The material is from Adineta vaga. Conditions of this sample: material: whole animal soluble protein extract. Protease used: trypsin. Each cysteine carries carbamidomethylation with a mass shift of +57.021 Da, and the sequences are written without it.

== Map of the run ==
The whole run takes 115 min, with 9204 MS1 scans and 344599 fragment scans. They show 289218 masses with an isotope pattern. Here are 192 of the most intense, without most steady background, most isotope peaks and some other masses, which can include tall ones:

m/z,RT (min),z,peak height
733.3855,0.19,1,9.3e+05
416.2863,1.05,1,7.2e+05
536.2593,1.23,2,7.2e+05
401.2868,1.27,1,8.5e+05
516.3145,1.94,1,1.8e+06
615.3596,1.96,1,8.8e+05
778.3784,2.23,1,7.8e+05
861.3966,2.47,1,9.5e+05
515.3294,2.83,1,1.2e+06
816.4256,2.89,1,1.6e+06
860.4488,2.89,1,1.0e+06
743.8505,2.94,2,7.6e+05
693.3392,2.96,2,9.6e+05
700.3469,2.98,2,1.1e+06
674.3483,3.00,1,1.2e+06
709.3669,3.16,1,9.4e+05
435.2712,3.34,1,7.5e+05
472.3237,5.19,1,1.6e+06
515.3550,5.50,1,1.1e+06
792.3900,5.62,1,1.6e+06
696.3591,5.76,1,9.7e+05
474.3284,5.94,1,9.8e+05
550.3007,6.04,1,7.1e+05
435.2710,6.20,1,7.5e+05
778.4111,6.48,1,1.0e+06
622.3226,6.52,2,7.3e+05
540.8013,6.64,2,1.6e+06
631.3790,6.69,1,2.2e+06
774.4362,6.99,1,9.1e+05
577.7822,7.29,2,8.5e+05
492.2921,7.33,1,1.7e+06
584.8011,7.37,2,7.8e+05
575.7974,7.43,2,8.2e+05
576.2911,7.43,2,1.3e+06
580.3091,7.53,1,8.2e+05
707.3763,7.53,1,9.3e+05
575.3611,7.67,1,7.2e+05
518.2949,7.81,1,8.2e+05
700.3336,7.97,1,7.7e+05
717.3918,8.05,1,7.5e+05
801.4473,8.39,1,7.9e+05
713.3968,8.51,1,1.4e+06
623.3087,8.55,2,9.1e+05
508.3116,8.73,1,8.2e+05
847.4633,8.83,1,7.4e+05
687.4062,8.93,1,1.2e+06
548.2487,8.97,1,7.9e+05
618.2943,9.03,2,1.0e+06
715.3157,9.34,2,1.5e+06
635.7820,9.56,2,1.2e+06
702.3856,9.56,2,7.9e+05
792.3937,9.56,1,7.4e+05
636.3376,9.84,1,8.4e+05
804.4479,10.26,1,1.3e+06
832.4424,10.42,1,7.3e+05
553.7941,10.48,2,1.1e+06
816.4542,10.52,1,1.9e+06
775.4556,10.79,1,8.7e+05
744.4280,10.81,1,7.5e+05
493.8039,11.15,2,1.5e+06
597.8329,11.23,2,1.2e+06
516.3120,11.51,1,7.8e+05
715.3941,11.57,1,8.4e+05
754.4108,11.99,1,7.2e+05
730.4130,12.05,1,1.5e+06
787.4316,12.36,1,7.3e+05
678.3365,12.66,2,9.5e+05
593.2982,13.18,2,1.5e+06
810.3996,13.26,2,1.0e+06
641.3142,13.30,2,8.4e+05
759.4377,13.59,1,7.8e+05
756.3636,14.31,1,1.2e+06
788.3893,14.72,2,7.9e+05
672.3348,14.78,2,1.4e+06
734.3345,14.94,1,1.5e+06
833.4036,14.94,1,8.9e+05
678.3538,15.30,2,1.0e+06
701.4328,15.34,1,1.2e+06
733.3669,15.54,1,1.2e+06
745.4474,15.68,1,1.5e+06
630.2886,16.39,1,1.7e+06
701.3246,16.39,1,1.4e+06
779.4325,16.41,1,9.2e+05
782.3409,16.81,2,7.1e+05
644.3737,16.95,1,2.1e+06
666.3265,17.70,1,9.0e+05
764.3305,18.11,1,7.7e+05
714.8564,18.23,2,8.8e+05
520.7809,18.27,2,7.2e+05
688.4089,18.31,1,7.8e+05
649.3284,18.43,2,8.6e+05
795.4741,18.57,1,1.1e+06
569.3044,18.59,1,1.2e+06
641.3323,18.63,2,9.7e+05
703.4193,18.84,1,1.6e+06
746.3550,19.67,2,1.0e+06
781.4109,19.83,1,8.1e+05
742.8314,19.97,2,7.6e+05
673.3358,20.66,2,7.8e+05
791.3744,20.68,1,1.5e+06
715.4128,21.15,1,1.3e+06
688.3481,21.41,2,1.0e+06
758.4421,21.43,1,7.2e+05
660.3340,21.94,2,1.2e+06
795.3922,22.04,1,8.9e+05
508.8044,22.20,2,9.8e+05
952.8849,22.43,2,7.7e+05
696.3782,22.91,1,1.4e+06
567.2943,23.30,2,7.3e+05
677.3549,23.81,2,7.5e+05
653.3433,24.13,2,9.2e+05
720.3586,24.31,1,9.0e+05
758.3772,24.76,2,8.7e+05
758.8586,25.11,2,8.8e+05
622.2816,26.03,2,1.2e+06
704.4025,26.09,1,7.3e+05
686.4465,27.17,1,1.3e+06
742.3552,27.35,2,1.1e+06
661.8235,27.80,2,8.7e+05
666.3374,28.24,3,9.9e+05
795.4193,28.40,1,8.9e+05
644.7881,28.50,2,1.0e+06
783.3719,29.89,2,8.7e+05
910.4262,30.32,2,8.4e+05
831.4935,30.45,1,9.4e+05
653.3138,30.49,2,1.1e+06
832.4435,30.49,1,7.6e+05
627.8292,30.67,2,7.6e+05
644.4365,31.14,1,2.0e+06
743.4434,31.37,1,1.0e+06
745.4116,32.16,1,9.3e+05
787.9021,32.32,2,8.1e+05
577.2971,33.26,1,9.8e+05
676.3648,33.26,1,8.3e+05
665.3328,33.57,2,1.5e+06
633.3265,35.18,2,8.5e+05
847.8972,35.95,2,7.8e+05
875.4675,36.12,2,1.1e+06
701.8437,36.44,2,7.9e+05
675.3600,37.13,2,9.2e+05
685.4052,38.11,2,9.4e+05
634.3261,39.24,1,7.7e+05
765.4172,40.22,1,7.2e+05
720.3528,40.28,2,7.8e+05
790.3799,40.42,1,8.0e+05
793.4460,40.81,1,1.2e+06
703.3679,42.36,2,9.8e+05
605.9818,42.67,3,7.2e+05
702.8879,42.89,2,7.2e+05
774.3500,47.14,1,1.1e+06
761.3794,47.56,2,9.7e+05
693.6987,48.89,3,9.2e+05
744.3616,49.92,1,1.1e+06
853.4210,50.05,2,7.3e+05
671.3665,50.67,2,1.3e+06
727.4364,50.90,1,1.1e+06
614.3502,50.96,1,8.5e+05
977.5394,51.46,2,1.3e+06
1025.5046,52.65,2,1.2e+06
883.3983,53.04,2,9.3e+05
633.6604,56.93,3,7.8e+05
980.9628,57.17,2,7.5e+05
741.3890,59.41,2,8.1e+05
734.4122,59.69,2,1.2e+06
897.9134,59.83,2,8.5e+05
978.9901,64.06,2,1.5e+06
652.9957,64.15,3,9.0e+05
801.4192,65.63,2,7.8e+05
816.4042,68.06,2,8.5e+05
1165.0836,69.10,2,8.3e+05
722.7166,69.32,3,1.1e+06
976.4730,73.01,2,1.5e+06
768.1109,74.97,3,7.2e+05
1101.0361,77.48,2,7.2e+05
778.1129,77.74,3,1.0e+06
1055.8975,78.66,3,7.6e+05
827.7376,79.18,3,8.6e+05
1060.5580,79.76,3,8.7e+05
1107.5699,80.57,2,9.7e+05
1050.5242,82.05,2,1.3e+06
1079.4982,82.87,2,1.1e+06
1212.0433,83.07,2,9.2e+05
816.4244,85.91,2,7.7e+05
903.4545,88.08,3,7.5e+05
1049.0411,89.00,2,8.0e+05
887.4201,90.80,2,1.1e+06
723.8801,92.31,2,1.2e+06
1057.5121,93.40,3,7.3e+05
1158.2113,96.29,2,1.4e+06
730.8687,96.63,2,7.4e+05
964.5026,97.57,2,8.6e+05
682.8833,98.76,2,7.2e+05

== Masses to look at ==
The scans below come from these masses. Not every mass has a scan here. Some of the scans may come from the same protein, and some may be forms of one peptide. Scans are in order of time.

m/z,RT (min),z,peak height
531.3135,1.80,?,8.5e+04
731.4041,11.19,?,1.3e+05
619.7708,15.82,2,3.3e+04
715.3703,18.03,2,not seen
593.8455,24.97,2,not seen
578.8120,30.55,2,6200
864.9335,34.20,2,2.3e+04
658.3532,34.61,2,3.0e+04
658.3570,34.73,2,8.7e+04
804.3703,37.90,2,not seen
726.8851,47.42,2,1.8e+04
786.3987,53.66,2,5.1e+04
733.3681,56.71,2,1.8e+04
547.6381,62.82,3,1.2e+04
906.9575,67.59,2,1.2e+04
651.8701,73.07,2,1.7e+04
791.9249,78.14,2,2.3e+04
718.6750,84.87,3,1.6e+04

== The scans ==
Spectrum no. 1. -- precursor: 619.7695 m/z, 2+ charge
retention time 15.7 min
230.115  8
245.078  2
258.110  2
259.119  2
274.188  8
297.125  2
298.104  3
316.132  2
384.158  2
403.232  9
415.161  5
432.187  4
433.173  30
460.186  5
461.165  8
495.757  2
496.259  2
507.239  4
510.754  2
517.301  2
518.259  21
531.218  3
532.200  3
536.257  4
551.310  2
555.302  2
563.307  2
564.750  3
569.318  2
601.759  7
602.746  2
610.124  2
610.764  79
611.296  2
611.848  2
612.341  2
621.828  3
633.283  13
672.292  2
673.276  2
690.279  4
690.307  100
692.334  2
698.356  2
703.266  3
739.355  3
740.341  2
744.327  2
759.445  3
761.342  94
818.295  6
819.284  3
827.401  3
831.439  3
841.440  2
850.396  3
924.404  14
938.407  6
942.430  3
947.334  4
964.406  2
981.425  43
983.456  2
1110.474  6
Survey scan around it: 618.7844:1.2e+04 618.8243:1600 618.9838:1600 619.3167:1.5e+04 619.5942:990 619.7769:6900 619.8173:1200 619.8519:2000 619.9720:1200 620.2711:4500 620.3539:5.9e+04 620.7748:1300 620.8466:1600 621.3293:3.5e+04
Peptide matches:
#1 QEGYAGDDEVR	confident, 99%
Protein: K Homology domain-containing protein (OKA104_LOCUS7919, A0A818PQC1, Adineta steineri)
Annotation:
230.115 → a2+
245.078 → int. DE
258.110 → b2+
274.188 → y2+
297.125 → b3-H2O+
298.104 → b3-NH3+
403.232 → y3+
460.186 → b4-H2O+
461.165 → b4-NH3+
518.259 → y4+
531.218 → b5-H2O+
532.200 → b5-NH3+
610.764 → parent-H2O++
633.283 → y5+
672.292 → y6-H2O+
673.276 → y6-NH3+
690.307 → y6+
703.266 → b7-H2O+
744.327 → y7-NH3+
761.342 → y7+
818.295 → b8-H2O+
819.284 → b8-NH3+
924.404 → y8+
947.334 → b9-H2O+
964.406 → y9-NH3+
981.425 → y9+
1110.474 → y10+

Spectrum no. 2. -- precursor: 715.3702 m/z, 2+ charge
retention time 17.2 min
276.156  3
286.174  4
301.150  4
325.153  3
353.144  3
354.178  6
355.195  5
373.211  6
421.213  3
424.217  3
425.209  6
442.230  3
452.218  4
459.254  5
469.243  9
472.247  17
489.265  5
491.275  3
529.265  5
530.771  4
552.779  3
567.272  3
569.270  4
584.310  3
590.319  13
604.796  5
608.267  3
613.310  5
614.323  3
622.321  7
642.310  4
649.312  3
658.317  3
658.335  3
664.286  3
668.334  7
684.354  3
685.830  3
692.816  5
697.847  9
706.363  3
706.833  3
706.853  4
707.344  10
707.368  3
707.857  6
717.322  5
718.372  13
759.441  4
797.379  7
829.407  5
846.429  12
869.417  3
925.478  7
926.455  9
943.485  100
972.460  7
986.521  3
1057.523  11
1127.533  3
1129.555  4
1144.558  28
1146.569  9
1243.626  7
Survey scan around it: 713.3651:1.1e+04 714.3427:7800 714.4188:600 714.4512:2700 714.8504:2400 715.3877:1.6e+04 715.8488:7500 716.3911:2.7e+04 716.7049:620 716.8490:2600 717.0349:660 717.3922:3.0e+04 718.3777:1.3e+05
Peptide matches:
#1 SVVSNPQQTNVEK	confident, 99%
Protein: Calponin-homology (CH) domain-containing protein (JYZ213_LOCUS35394, A0A815HWE1, Adineta steineri)
Annotation:
276.156 → y2+
286.174 → b3+
301.150 → int. VSN
354.178 → int. PQQ
355.195 → b4-H2O+
373.211 → b4+
469.243 → b5-H2O+
472.247 → y8++
489.265 → y4+
529.265 → y9++
567.272 → b6-NH3+
569.270 → int. PQQTN
584.310 → b6+
590.319 → y5+
613.310 → y11-H2O++
622.321 → y11++
668.334 → int. PQQTNV
706.363 → parent-H2O++
706.853 → parent-NH3++
718.372 → y6+
829.407 → y7-NH3+
846.429 → y7+
925.478 → y8-H2O+
926.455 → y8-NH3+
943.485 → y8+
1057.523 → y9+
1127.533 → y10-NH3+
1144.558 → y10+
1243.626 → y11+

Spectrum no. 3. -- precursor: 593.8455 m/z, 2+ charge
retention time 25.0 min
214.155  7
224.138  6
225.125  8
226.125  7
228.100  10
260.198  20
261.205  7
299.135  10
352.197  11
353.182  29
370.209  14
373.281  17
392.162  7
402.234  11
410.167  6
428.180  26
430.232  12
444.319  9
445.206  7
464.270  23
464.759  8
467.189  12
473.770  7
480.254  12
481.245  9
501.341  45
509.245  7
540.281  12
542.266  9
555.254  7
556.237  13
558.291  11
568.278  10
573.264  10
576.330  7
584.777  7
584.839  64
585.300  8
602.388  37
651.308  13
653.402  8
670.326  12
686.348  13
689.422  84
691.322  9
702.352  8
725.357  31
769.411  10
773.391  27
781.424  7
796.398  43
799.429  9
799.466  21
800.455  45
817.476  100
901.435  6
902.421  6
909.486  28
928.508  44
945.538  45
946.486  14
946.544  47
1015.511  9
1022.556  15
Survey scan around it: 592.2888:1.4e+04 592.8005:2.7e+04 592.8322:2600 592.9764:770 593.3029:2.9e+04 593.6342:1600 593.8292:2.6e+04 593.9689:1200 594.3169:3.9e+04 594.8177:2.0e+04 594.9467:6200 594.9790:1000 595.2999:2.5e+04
Peptide matches:
#1 QLQQSTGAIIK	confident, 99%
Protein: K Homology domain-containing protein (OKA104_LOCUS7919, A0A818PQC1, Adineta steineri)
Annotation:
214.155 → a2+
224.138 → b2-H2O+
225.125 → b2-NH3+
260.198 → y2+
352.197 → b3-H2O+
353.182 → b3-NH3+
370.209 → b3+
373.281 → y3+
444.319 → y4+
445.206 → int. QQST
464.270 → y9-H2O++
464.759 → y9-NH3++
480.254 → b4-H2O+
481.245 → b4-NH3+
501.341 → y5+
568.278 → b5-NH3+
584.839 → parent-H2O++
585.300 → b5+
602.388 → y6+
686.348 → b6+
689.422 → y7+
725.357 → b7-H2O+
796.398 → b8-H2O+
799.466 → y8-H2O+
800.455 → y8-NH3+
817.476 → y8+
909.486 → b9-H2O+
928.508 → y9-NH3+
945.538 → y9+
946.544 → y9+ iso1
1022.556 → b10-H2O+

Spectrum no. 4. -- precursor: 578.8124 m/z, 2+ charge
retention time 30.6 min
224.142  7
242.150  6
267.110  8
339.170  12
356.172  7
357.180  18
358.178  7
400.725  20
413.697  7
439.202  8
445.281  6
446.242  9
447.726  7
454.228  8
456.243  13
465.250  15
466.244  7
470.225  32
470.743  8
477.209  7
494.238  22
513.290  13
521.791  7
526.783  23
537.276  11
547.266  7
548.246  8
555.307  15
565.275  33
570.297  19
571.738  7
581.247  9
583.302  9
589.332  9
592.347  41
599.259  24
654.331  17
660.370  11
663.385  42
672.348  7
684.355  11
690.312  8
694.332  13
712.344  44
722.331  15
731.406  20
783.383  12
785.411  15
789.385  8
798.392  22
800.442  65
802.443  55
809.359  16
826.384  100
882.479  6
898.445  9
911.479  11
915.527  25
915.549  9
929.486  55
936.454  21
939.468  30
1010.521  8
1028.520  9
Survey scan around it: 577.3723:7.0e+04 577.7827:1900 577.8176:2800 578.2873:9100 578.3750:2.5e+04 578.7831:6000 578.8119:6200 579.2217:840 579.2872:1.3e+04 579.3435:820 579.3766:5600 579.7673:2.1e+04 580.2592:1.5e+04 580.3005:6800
Peptide matches:
#1 NLEHAFNIAK	confident, 99%
Protein: Calponin-homology (CH) domain-containing protein (JYZ213_LOCUS35394, A0A815HWE1, Adineta steineri)
Annotation:
267.110 → int. EH
339.170 → b3-H2O+
356.172 → int. HAF
357.180 → b3+
400.725 → y7++
413.697 → b7++
445.281 → y4+
446.242 → int. AFNI
456.243 → y8-H2O++
465.250 → y8++
466.244 → a4+
477.209 → b4-NH3+
494.238 → b4+
521.791 → y9++
537.276 → a5+
547.266 → b5-H2O+
548.246 → b5-NH3+
565.275 → b5+
570.297 → parent-NH3++
592.347 → y5+
663.385 → y6+
694.332 → b6-H2O+
712.344 → b6+
798.392 → a7+
800.442 → y7+
809.359 → b7-NH3+
826.384 → b7+
911.479 → y8-H2O+
929.486 → y8+
939.468 → b8+
1010.521 → b9+

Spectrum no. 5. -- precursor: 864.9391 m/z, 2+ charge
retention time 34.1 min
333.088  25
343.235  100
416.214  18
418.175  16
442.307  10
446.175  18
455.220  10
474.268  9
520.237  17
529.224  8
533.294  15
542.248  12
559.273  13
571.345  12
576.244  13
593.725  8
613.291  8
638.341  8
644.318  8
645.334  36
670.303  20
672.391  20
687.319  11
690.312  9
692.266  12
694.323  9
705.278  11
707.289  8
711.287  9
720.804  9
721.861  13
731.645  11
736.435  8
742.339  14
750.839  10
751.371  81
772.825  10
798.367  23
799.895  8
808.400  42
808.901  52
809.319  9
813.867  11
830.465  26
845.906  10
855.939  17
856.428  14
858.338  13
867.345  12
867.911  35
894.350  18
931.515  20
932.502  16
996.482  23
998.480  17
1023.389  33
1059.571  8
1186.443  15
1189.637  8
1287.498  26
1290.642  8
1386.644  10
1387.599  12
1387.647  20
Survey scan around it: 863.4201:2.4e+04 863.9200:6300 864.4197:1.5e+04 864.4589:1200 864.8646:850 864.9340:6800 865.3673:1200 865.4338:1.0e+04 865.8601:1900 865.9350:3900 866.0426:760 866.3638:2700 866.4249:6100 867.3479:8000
Peptide matches: unidentified

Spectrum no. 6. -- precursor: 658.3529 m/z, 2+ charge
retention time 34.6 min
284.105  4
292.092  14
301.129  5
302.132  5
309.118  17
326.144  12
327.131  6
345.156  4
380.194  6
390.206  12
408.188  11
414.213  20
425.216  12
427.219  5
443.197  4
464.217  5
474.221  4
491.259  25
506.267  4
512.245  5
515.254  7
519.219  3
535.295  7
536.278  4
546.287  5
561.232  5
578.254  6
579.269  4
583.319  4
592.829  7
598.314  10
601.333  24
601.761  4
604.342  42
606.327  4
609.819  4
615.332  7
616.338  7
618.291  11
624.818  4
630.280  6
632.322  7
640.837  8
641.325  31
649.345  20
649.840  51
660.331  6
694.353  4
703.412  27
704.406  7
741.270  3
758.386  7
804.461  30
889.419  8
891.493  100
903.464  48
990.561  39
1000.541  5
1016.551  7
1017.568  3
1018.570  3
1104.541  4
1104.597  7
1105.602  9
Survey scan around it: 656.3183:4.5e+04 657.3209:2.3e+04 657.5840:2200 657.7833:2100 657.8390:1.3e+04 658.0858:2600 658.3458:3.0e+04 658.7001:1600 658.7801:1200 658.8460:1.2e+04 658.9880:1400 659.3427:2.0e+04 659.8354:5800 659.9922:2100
Peptide matches:
#1 NPNVSTVITGASR	confident, 99%
Protein: NADP-dependent oxidoreductase domain-containing protein (QVE165_LOCUS13483, A0A814EYF4, Adineta steineri)
Annotation:
309.118 → b3-NH3+
326.144 → b3+
390.206 → y4+
408.188 → b4-NH3+
425.216 → b4+
491.259 → y5+
512.245 → b5+
601.333 → y12++
604.342 → y6+
649.345 → parent-H2O++
649.840 → parent-NH3++
694.353 → b7-H2O+
703.412 → y7+
804.461 → y8+
891.493 → y9+
990.561 → y10+
1104.597 → y11+
1105.602 → y11+ iso1

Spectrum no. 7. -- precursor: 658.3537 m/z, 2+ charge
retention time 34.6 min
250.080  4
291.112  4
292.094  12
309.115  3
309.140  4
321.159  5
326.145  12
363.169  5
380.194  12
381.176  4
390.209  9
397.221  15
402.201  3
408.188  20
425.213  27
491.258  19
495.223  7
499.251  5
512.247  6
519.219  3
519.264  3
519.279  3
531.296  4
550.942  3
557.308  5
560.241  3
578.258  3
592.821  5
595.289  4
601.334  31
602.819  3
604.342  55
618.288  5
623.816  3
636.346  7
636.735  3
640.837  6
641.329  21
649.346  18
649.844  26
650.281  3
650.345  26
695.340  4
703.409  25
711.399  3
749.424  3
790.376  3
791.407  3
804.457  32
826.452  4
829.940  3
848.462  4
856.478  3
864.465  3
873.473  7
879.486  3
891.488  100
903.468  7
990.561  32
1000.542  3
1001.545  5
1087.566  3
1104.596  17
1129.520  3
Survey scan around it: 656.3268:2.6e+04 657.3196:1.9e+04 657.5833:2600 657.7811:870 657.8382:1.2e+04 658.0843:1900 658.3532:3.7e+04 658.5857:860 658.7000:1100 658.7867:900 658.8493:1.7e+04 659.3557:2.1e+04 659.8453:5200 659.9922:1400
The same precursor as scan 6 and at about the same time. The peaks in common include scan 6's y5+, y6+, y7+, y8+, y9+, y10+, y11+ and y12++.
Peptide matches:
#1 NPNVSTVITGASR	confident, 99%
Protein: NADP-dependent oxidoreductase domain-containing protein (QVE165_LOCUS13483, A0A814EYF4, Adineta steineri)
Annotation:
309.115 → b3-NH3+
326.145 → b3+
390.209 → y4+
397.221 → a4+
402.201 → int. NVST
408.188 → b4-NH3+
425.213 → b4+
491.258 → y5+
495.223 → b5-NH3+
499.251 → int. PNVST
512.247 → b5+
592.821 → y12-NH3++
595.289 → b6-H2O+
601.334 → y12++
604.342 → y6+
649.346 → parent-H2O++
649.844 → parent-NH3++
650.345 → parent-NH3++ iso1
695.340 → b7-NH3+
703.409 → y7+
804.457 → y8+
873.473 → y9-H2O+
891.488 → y9+
990.561 → y10+
1087.566 → y11-NH3+
1104.596 → y11+

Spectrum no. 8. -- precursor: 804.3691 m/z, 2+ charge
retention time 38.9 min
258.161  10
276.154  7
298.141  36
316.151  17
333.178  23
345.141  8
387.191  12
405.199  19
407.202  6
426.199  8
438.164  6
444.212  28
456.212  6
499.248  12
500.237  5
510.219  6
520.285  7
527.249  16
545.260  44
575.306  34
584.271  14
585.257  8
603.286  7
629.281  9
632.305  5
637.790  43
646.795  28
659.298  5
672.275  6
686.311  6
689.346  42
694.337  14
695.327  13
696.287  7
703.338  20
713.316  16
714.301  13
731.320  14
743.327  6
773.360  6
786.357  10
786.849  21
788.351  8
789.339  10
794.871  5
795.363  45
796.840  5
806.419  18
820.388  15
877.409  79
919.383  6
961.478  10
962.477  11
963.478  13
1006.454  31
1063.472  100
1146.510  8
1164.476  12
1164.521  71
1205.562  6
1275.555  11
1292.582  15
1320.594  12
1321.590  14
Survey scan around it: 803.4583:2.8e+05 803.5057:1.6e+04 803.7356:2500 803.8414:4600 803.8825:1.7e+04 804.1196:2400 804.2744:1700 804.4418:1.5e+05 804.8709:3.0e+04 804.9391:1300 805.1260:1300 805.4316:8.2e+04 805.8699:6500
Peptide matches:
#1 ESLQSGEGMNGLEEK	confident, 98%
Protein: NADP-dependent oxidoreductase domain-containing protein (QVE165_LOCUS13483, A0A814EYF4, Adineta steineri)
Annotation:
276.154 → y2+
387.191 → y3-H2O+
405.199 → y3+
527.249 → b5-H2O+
545.260 → b5+
575.306 → y5+
584.271 → b6-H2O+
585.257 → b6-NH3+
689.346 → y6+
713.316 → b7-H2O+
714.301 → b7-NH3+
731.320 → b7+
788.351 → b8+
795.363 → parent-H2O++
820.388 → y7+
877.409 → y8+
919.383 → b9+
1006.454 → y9+
1063.472 → y10+

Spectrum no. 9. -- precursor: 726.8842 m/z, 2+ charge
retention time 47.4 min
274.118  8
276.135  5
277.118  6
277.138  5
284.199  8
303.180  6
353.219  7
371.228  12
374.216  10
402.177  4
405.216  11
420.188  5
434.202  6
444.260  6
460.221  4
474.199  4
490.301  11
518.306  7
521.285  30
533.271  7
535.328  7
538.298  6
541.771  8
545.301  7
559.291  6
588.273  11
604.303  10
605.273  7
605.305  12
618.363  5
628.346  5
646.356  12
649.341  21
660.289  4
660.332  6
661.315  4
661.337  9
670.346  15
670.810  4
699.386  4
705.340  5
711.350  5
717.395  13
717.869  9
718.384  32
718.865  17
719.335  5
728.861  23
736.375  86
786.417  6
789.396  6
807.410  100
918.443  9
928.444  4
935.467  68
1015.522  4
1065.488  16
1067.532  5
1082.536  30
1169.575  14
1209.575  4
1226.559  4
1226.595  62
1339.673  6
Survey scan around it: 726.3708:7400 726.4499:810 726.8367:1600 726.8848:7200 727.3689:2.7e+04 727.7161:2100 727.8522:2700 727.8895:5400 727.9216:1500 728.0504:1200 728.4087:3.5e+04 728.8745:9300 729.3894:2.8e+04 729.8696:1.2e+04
Peptide matches:
#1 IIGSFQASQFAQR	confident, 99%
Protein: K Homology domain-containing protein (OKA104_LOCUS7919, A0A818PQC1, Adineta steineri)
Annotation:
276.135 → int. FQ
284.199 → b3+
303.180 → y2+
353.219 → b4-H2O+
371.228 → b4+
374.216 → y3+
405.216 → int. IGSF
420.188 → int. GSFQ
434.202 → int. SFQA
490.301 → a5+
518.306 → b5+
521.285 → y4+
541.771 → y9++
618.363 → a6+
628.346 → b6-H2O+
646.356 → b6+
649.341 → y5+
661.337 → y12-H2O++
670.346 → y12++
699.386 → b7-H2O+
717.395 → b7+
717.869 → parent-H2O++
718.384 → parent-NH3++
719.335 → y6-NH3+
736.375 → y6+
786.417 → b8-H2O+
789.396 → y7-H2O+
807.410 → y7+
918.443 → y8-NH3+
935.467 → y8+
1082.536 → y9+
1169.575 → y10+
1209.575 → y11-NH3+
1226.595 → y11+
1339.673 → y12+

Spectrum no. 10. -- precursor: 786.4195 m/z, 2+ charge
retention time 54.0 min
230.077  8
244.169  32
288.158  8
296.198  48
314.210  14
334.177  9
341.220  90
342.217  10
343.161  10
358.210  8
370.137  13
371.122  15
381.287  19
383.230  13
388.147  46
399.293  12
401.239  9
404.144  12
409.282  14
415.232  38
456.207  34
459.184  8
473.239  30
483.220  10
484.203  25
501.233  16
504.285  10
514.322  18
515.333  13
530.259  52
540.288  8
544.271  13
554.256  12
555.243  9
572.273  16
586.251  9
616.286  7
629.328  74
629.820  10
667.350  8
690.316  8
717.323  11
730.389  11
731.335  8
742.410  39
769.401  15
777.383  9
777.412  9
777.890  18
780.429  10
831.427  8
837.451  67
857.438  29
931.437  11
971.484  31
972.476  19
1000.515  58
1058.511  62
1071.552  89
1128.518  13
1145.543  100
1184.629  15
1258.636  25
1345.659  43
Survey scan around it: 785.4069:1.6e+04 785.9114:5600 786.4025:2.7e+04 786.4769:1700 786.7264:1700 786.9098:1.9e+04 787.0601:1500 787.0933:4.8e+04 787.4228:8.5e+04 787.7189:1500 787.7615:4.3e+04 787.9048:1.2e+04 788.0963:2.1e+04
Peptide matches:
#1 LLSISSNDIVDGNPK	confident, 99%
Protein: Calponin-homology (CH) domain-containing protein (JYZ213_LOCUS35394, A0A815HWE1, Adineta steineri)
Annotation:
230.077 → int. ND
244.169 → y2+
288.158 → int. SIS
296.198 → b3-H2O+
314.210 → b3+
343.161 → int. NDI
358.210 → y3+
401.239 → int. LSIS
404.144 → int. SSND
409.282 → b4-H2O+
415.232 → y4+
514.322 → b5+
530.259 → y5+
629.328 → y6+
629.820 → y12++
742.410 → y7+
777.412 → parent-H2O++
857.438 → y8+
971.484 → y9+
1058.511 → y10+
1128.518 → y11-NH3+
1145.543 → y11+
1258.636 → y12+
1345.659 → y13+

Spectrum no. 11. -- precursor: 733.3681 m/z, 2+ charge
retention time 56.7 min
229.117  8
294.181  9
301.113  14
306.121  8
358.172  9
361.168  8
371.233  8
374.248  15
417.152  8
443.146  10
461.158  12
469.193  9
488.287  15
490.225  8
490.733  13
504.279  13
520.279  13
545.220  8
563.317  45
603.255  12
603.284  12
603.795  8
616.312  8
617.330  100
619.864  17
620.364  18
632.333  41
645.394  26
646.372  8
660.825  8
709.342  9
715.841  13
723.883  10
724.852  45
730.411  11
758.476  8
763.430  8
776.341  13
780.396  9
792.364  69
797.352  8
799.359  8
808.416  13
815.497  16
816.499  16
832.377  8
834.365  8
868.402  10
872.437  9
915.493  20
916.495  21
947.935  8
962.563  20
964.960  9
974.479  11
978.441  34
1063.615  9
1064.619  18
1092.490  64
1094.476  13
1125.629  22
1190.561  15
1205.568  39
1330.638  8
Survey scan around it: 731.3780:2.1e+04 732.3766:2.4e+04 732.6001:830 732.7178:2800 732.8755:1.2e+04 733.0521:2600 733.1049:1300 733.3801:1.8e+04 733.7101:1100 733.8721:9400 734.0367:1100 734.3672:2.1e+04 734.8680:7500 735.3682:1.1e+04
Peptide matches:
#1 FLLNWCQQQTK	probable, 95%
Protein: a variant or close relative of Calponin-homology (CH) domain-containing protein (JYZ213_LOCUS35394, A0A815HWE1, Adineta steineri)
Annotation:
358.172 → int. QQT
374.248 → b3+
417.152 → int. CQQ
461.158 → int. NWC
488.287 → b4+
504.279 → y4+
603.284 → y9++
632.333 → y5+
724.852 → parent-NH3++
792.364 → y6+
978.441 → y7+
1092.490 → y8+
1205.568 → y9+
Probable second peptide in the scan: LYSEDELPPEFK (2+, m/z 733.86): y2+ 294.181, y5+ 617.330, y6+ 730.411, y8+ 974.479, y10+ 1190.561

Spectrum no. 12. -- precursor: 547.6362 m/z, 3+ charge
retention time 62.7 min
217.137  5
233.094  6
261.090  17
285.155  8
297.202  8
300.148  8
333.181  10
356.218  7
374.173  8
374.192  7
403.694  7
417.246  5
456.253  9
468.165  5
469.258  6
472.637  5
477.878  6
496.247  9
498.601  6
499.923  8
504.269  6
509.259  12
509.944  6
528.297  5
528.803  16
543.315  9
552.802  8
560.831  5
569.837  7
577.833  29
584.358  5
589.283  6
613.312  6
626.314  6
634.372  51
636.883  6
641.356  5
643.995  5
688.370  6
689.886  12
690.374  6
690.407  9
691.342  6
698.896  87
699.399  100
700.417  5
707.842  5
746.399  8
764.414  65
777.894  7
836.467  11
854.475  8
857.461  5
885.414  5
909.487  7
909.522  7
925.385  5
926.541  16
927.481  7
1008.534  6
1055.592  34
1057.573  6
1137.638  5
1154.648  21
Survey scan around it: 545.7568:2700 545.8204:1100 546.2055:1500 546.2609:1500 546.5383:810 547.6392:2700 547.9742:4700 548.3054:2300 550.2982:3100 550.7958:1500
Peptide matches:
#1 IMEIVENLRPIADK	likely, 75%
#2 IMEVIENLRPIADK	unlikely, 15%
Annotation under the best match:
217.137 → a2+
233.094 → int. ME-CO
261.090 → int. ME
333.181 → y3+
374.173 → b3+
509.944 → y13+++
528.297 → y9++
543.315 → y5+
577.833 → y10++
634.372 → y11++
689.886 → y12-H2O++
690.374 → y12-NH3++
698.896 → y12++
699.399 → y12++ iso1
764.414 → y13++
909.522 → y8-NH3+
926.541 → y8+
1055.592 → y9+
1137.638 → y10-NH3+
1154.648 → y10+

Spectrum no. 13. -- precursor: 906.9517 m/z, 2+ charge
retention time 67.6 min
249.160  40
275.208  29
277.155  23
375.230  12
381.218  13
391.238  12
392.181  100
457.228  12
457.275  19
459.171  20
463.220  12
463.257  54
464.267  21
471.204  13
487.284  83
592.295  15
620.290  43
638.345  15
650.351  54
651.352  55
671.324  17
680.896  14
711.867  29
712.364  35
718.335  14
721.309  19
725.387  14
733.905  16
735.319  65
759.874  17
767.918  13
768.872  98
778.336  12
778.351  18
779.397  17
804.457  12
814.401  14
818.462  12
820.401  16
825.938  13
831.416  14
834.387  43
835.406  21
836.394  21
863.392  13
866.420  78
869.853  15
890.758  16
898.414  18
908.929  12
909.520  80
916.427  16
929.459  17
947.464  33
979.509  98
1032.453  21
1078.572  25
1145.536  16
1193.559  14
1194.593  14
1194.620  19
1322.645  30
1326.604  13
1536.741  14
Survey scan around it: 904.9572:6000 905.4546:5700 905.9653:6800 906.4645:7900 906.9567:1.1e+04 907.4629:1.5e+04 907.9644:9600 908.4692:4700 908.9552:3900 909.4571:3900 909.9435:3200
Peptide matches:
#1 YLDVEDVLSEYPDKK	confident, 99%
Protein: Calponin-homology (CH) domain-containing protein (JYZ213_LOCUS35394, A0A815HWE1, Adineta steineri)
Annotation:
249.160 → a2+
275.208 → y2+
277.155 → b2+
392.181 → b3+
457.228 → int. LDVE
459.171 → int. DVED
487.284 → y4+
592.295 → a5+
620.290 → b5+
650.351 → y5+
735.319 → b6+
759.874 → y13-H2O++
768.872 → y13++
779.397 → y6+
834.387 → b7+
866.420 → y7+
929.459 → b8-H2O+
947.464 → b8+
979.509 → y8+
1078.572 → y9+
1145.536 → b10-H2O+
1322.645 → y11+
1326.604 → b11+
1536.741 → y13+

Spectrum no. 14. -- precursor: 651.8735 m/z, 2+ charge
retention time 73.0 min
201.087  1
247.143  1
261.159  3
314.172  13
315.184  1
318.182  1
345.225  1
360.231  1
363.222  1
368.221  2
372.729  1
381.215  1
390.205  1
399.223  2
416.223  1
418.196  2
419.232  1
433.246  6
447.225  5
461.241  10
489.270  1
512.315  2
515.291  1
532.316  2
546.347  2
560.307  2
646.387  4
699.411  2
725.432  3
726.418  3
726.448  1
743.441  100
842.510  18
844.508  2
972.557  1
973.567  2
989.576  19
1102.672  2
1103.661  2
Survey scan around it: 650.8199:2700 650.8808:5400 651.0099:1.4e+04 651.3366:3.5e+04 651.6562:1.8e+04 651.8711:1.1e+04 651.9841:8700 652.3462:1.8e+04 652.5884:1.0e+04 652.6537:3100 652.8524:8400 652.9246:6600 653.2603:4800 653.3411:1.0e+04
Peptide matches:
#1 AEIFVPTSLIGR	confident, 99%
Protein: K Homology domain-containing protein (OKA104_LOCUS7919, A0A818PQC1, Adineta steineri)
Annotation:
201.087 → b2+
247.143 → int. FV
261.159 → int. IF
314.172 → b3+
315.184 → y6-NH3++
345.225 → y3+
360.231 → int. IFV
363.222 → y7-H2O++
390.205 → int. EIF
399.223 → int. PTSL
433.246 → a4+
461.241 → b4+
489.270 → int. EIFV
532.316 → a5+
560.307 → b5+
646.387 → y6+
725.432 → y7-H2O+
726.418 → y7-NH3+
743.441 → y7+
842.510 → y8+
972.557 → y9-NH3+
989.576 → y9+
1102.672 → y10+

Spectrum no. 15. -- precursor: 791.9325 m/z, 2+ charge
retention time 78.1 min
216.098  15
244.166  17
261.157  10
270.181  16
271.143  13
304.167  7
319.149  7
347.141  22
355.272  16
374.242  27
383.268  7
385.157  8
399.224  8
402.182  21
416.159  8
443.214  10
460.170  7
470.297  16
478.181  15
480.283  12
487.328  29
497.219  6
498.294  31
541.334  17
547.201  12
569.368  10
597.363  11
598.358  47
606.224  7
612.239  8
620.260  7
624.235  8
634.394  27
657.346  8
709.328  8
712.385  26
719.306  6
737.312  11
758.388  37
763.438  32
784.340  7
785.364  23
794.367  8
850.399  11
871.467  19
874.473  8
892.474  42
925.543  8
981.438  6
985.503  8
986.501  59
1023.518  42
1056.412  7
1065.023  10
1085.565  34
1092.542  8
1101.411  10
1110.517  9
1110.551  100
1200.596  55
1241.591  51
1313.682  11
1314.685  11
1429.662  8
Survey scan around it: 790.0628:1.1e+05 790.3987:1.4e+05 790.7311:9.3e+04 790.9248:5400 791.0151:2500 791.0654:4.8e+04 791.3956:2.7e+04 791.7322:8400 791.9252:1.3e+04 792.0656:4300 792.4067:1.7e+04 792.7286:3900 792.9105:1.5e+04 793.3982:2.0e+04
Peptide matches:
#1 VGLLDVDLCGPSIPK	confident, 99%
Protein: Plus3 domain-containing protein (EDS130_LOCUS19956, A0A814P3P5, Adineta ricciae)
Annotation:
244.166 → y2+
270.181 → b3+
355.272 → a4+
383.268 → b4+
399.224 → int. GLLD
443.214 → int. LDVD
470.297 → a5+
480.283 → b5-H2O+
498.294 → b5+
541.334 → y5+
569.368 → a6+
597.363 → b6+
598.358 → y6+
657.346 → y12++
712.385 → b7+
758.388 → y7+
871.467 → y8+
985.503 → b9+
986.501 → y9+
1085.565 → y10+
1200.596 → y11+
1313.682 → y12+
1314.685 → y12+ iso1

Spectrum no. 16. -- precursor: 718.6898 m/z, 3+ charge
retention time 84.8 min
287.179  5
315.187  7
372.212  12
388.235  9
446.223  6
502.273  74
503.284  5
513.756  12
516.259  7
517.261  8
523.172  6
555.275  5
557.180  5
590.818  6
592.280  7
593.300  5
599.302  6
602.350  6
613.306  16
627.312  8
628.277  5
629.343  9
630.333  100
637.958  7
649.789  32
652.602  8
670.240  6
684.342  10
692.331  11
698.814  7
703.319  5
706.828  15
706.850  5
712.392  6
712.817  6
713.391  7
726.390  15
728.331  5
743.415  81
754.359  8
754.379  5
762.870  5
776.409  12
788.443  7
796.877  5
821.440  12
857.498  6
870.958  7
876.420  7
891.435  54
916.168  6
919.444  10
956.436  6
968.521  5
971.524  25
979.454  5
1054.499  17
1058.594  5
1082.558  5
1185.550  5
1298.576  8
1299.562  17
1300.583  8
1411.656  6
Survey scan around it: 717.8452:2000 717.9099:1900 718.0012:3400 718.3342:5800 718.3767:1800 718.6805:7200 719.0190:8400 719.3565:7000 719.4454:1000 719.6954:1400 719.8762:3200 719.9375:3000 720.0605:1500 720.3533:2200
Peptide matches:
#1 FRPDLFDYEDILQNAAAR	confident, 99%
Protein: Calponin-homology (CH) domain-containing protein (JYZ213_LOCUS35394, A0A815HWE1, Adineta steineri)
Annotation:
372.212 → y7++
388.235 → y4+
446.223 → b7++
502.273 → y5+
516.259 → b4+
592.280 → b9++
613.306 → y6-NH3+
629.343 → b5+
630.333 → y6+
649.789 → b10++
726.390 → y7-NH3+
743.415 → y7+
754.359 → b12-NH3++
762.870 → b12++
776.409 → b6+
891.435 → b7+
919.444 → b15++
971.524 → y9+
1054.499 → b8+
1082.558 → y10-H2O+
1298.576 → b10+
1411.656 → b11+

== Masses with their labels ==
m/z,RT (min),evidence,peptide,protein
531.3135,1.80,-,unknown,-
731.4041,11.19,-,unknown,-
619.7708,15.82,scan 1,QEGYAGDDEVR,K Homology domain-containing protein (A0A818PQC1)
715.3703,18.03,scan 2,SVVSNPQQTNVEK,Calponin-homology (CH) domain-containing protein (A0A815HWE1)
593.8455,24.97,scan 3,QLQQSTGAIIK,K Homology domain-containing protein (A0A818PQC1)
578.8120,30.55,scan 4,NLEHAFNIAK,Calponin-homology (CH) domain-containing protein (A0A815HWE1)
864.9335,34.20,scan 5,unknown,-
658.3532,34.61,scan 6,NPNVSTVITGASR,NADP-dependent oxidoreductase domain-containing protein (A0A814EYF4)
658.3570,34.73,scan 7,NPNVSTVITGASR,NADP-dependent oxidoreductase domain-containing protein (A0A814EYF4)
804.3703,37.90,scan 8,ESLQSGEGMNGLEEK,NADP-dependent oxidoreductase domain-containing protein (A0A814EYF4)
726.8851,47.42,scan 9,IIGSFQASQFAQR,K Homology domain-containing protein (A0A818PQC1)
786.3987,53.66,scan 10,LLSISSNDIVDGNPK,Calponin-homology (CH) domain-containing protein (A0A815HWE1)
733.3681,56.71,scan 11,FLLNWCQQQTK,a variant or close relative of Calponin-homology (CH) domain-containing protein (A0A815HWE1)
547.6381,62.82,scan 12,IMEIVENLRPIADK (uncertain),-
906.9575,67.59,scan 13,YLDVEDVLSEYPDKK,Calponin-homology (CH) domain-containing protein (A0A815HWE1)
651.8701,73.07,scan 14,AEIFVPTSLIGR,K Homology domain-containing protein (A0A818PQC1)
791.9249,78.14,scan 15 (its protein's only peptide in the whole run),VGLLDVDLCGPSIPK,Plus3 domain-containing protein (A0A814P3P5) (rests on one peptide)
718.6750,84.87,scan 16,FRPDLFDYEDILQNAAAR,Calponin-homology (CH) domain-containing protein (A0A815HWE1)

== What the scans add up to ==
- Scans 1, 3, 9 and 14: 4 peptides of K Homology domain-containing protein (OKA104_LOCUS7919, A0A818PQC1, Adineta steineri). These scans cover residues 379-389, 392-403, 414-424 and 441-453 of its 528 residues.
- Scans 2, 4, 10, 11, 13 and 16: 6 peptides of Calponin-homology (CH) domain-containing protein (JYZ213_LOCUS35394, A0A815HWE1, Adineta steineri) or of its close relatives.
- Scans 6, 7 and 8: 2 peptides of NADP-dependent oxidoreductase domain-containing protein (QVE165_LOCUS13483, A0A814EYF4, Adineta steineri). These scans cover residues 266-280 and 314-326 of its 369 residues.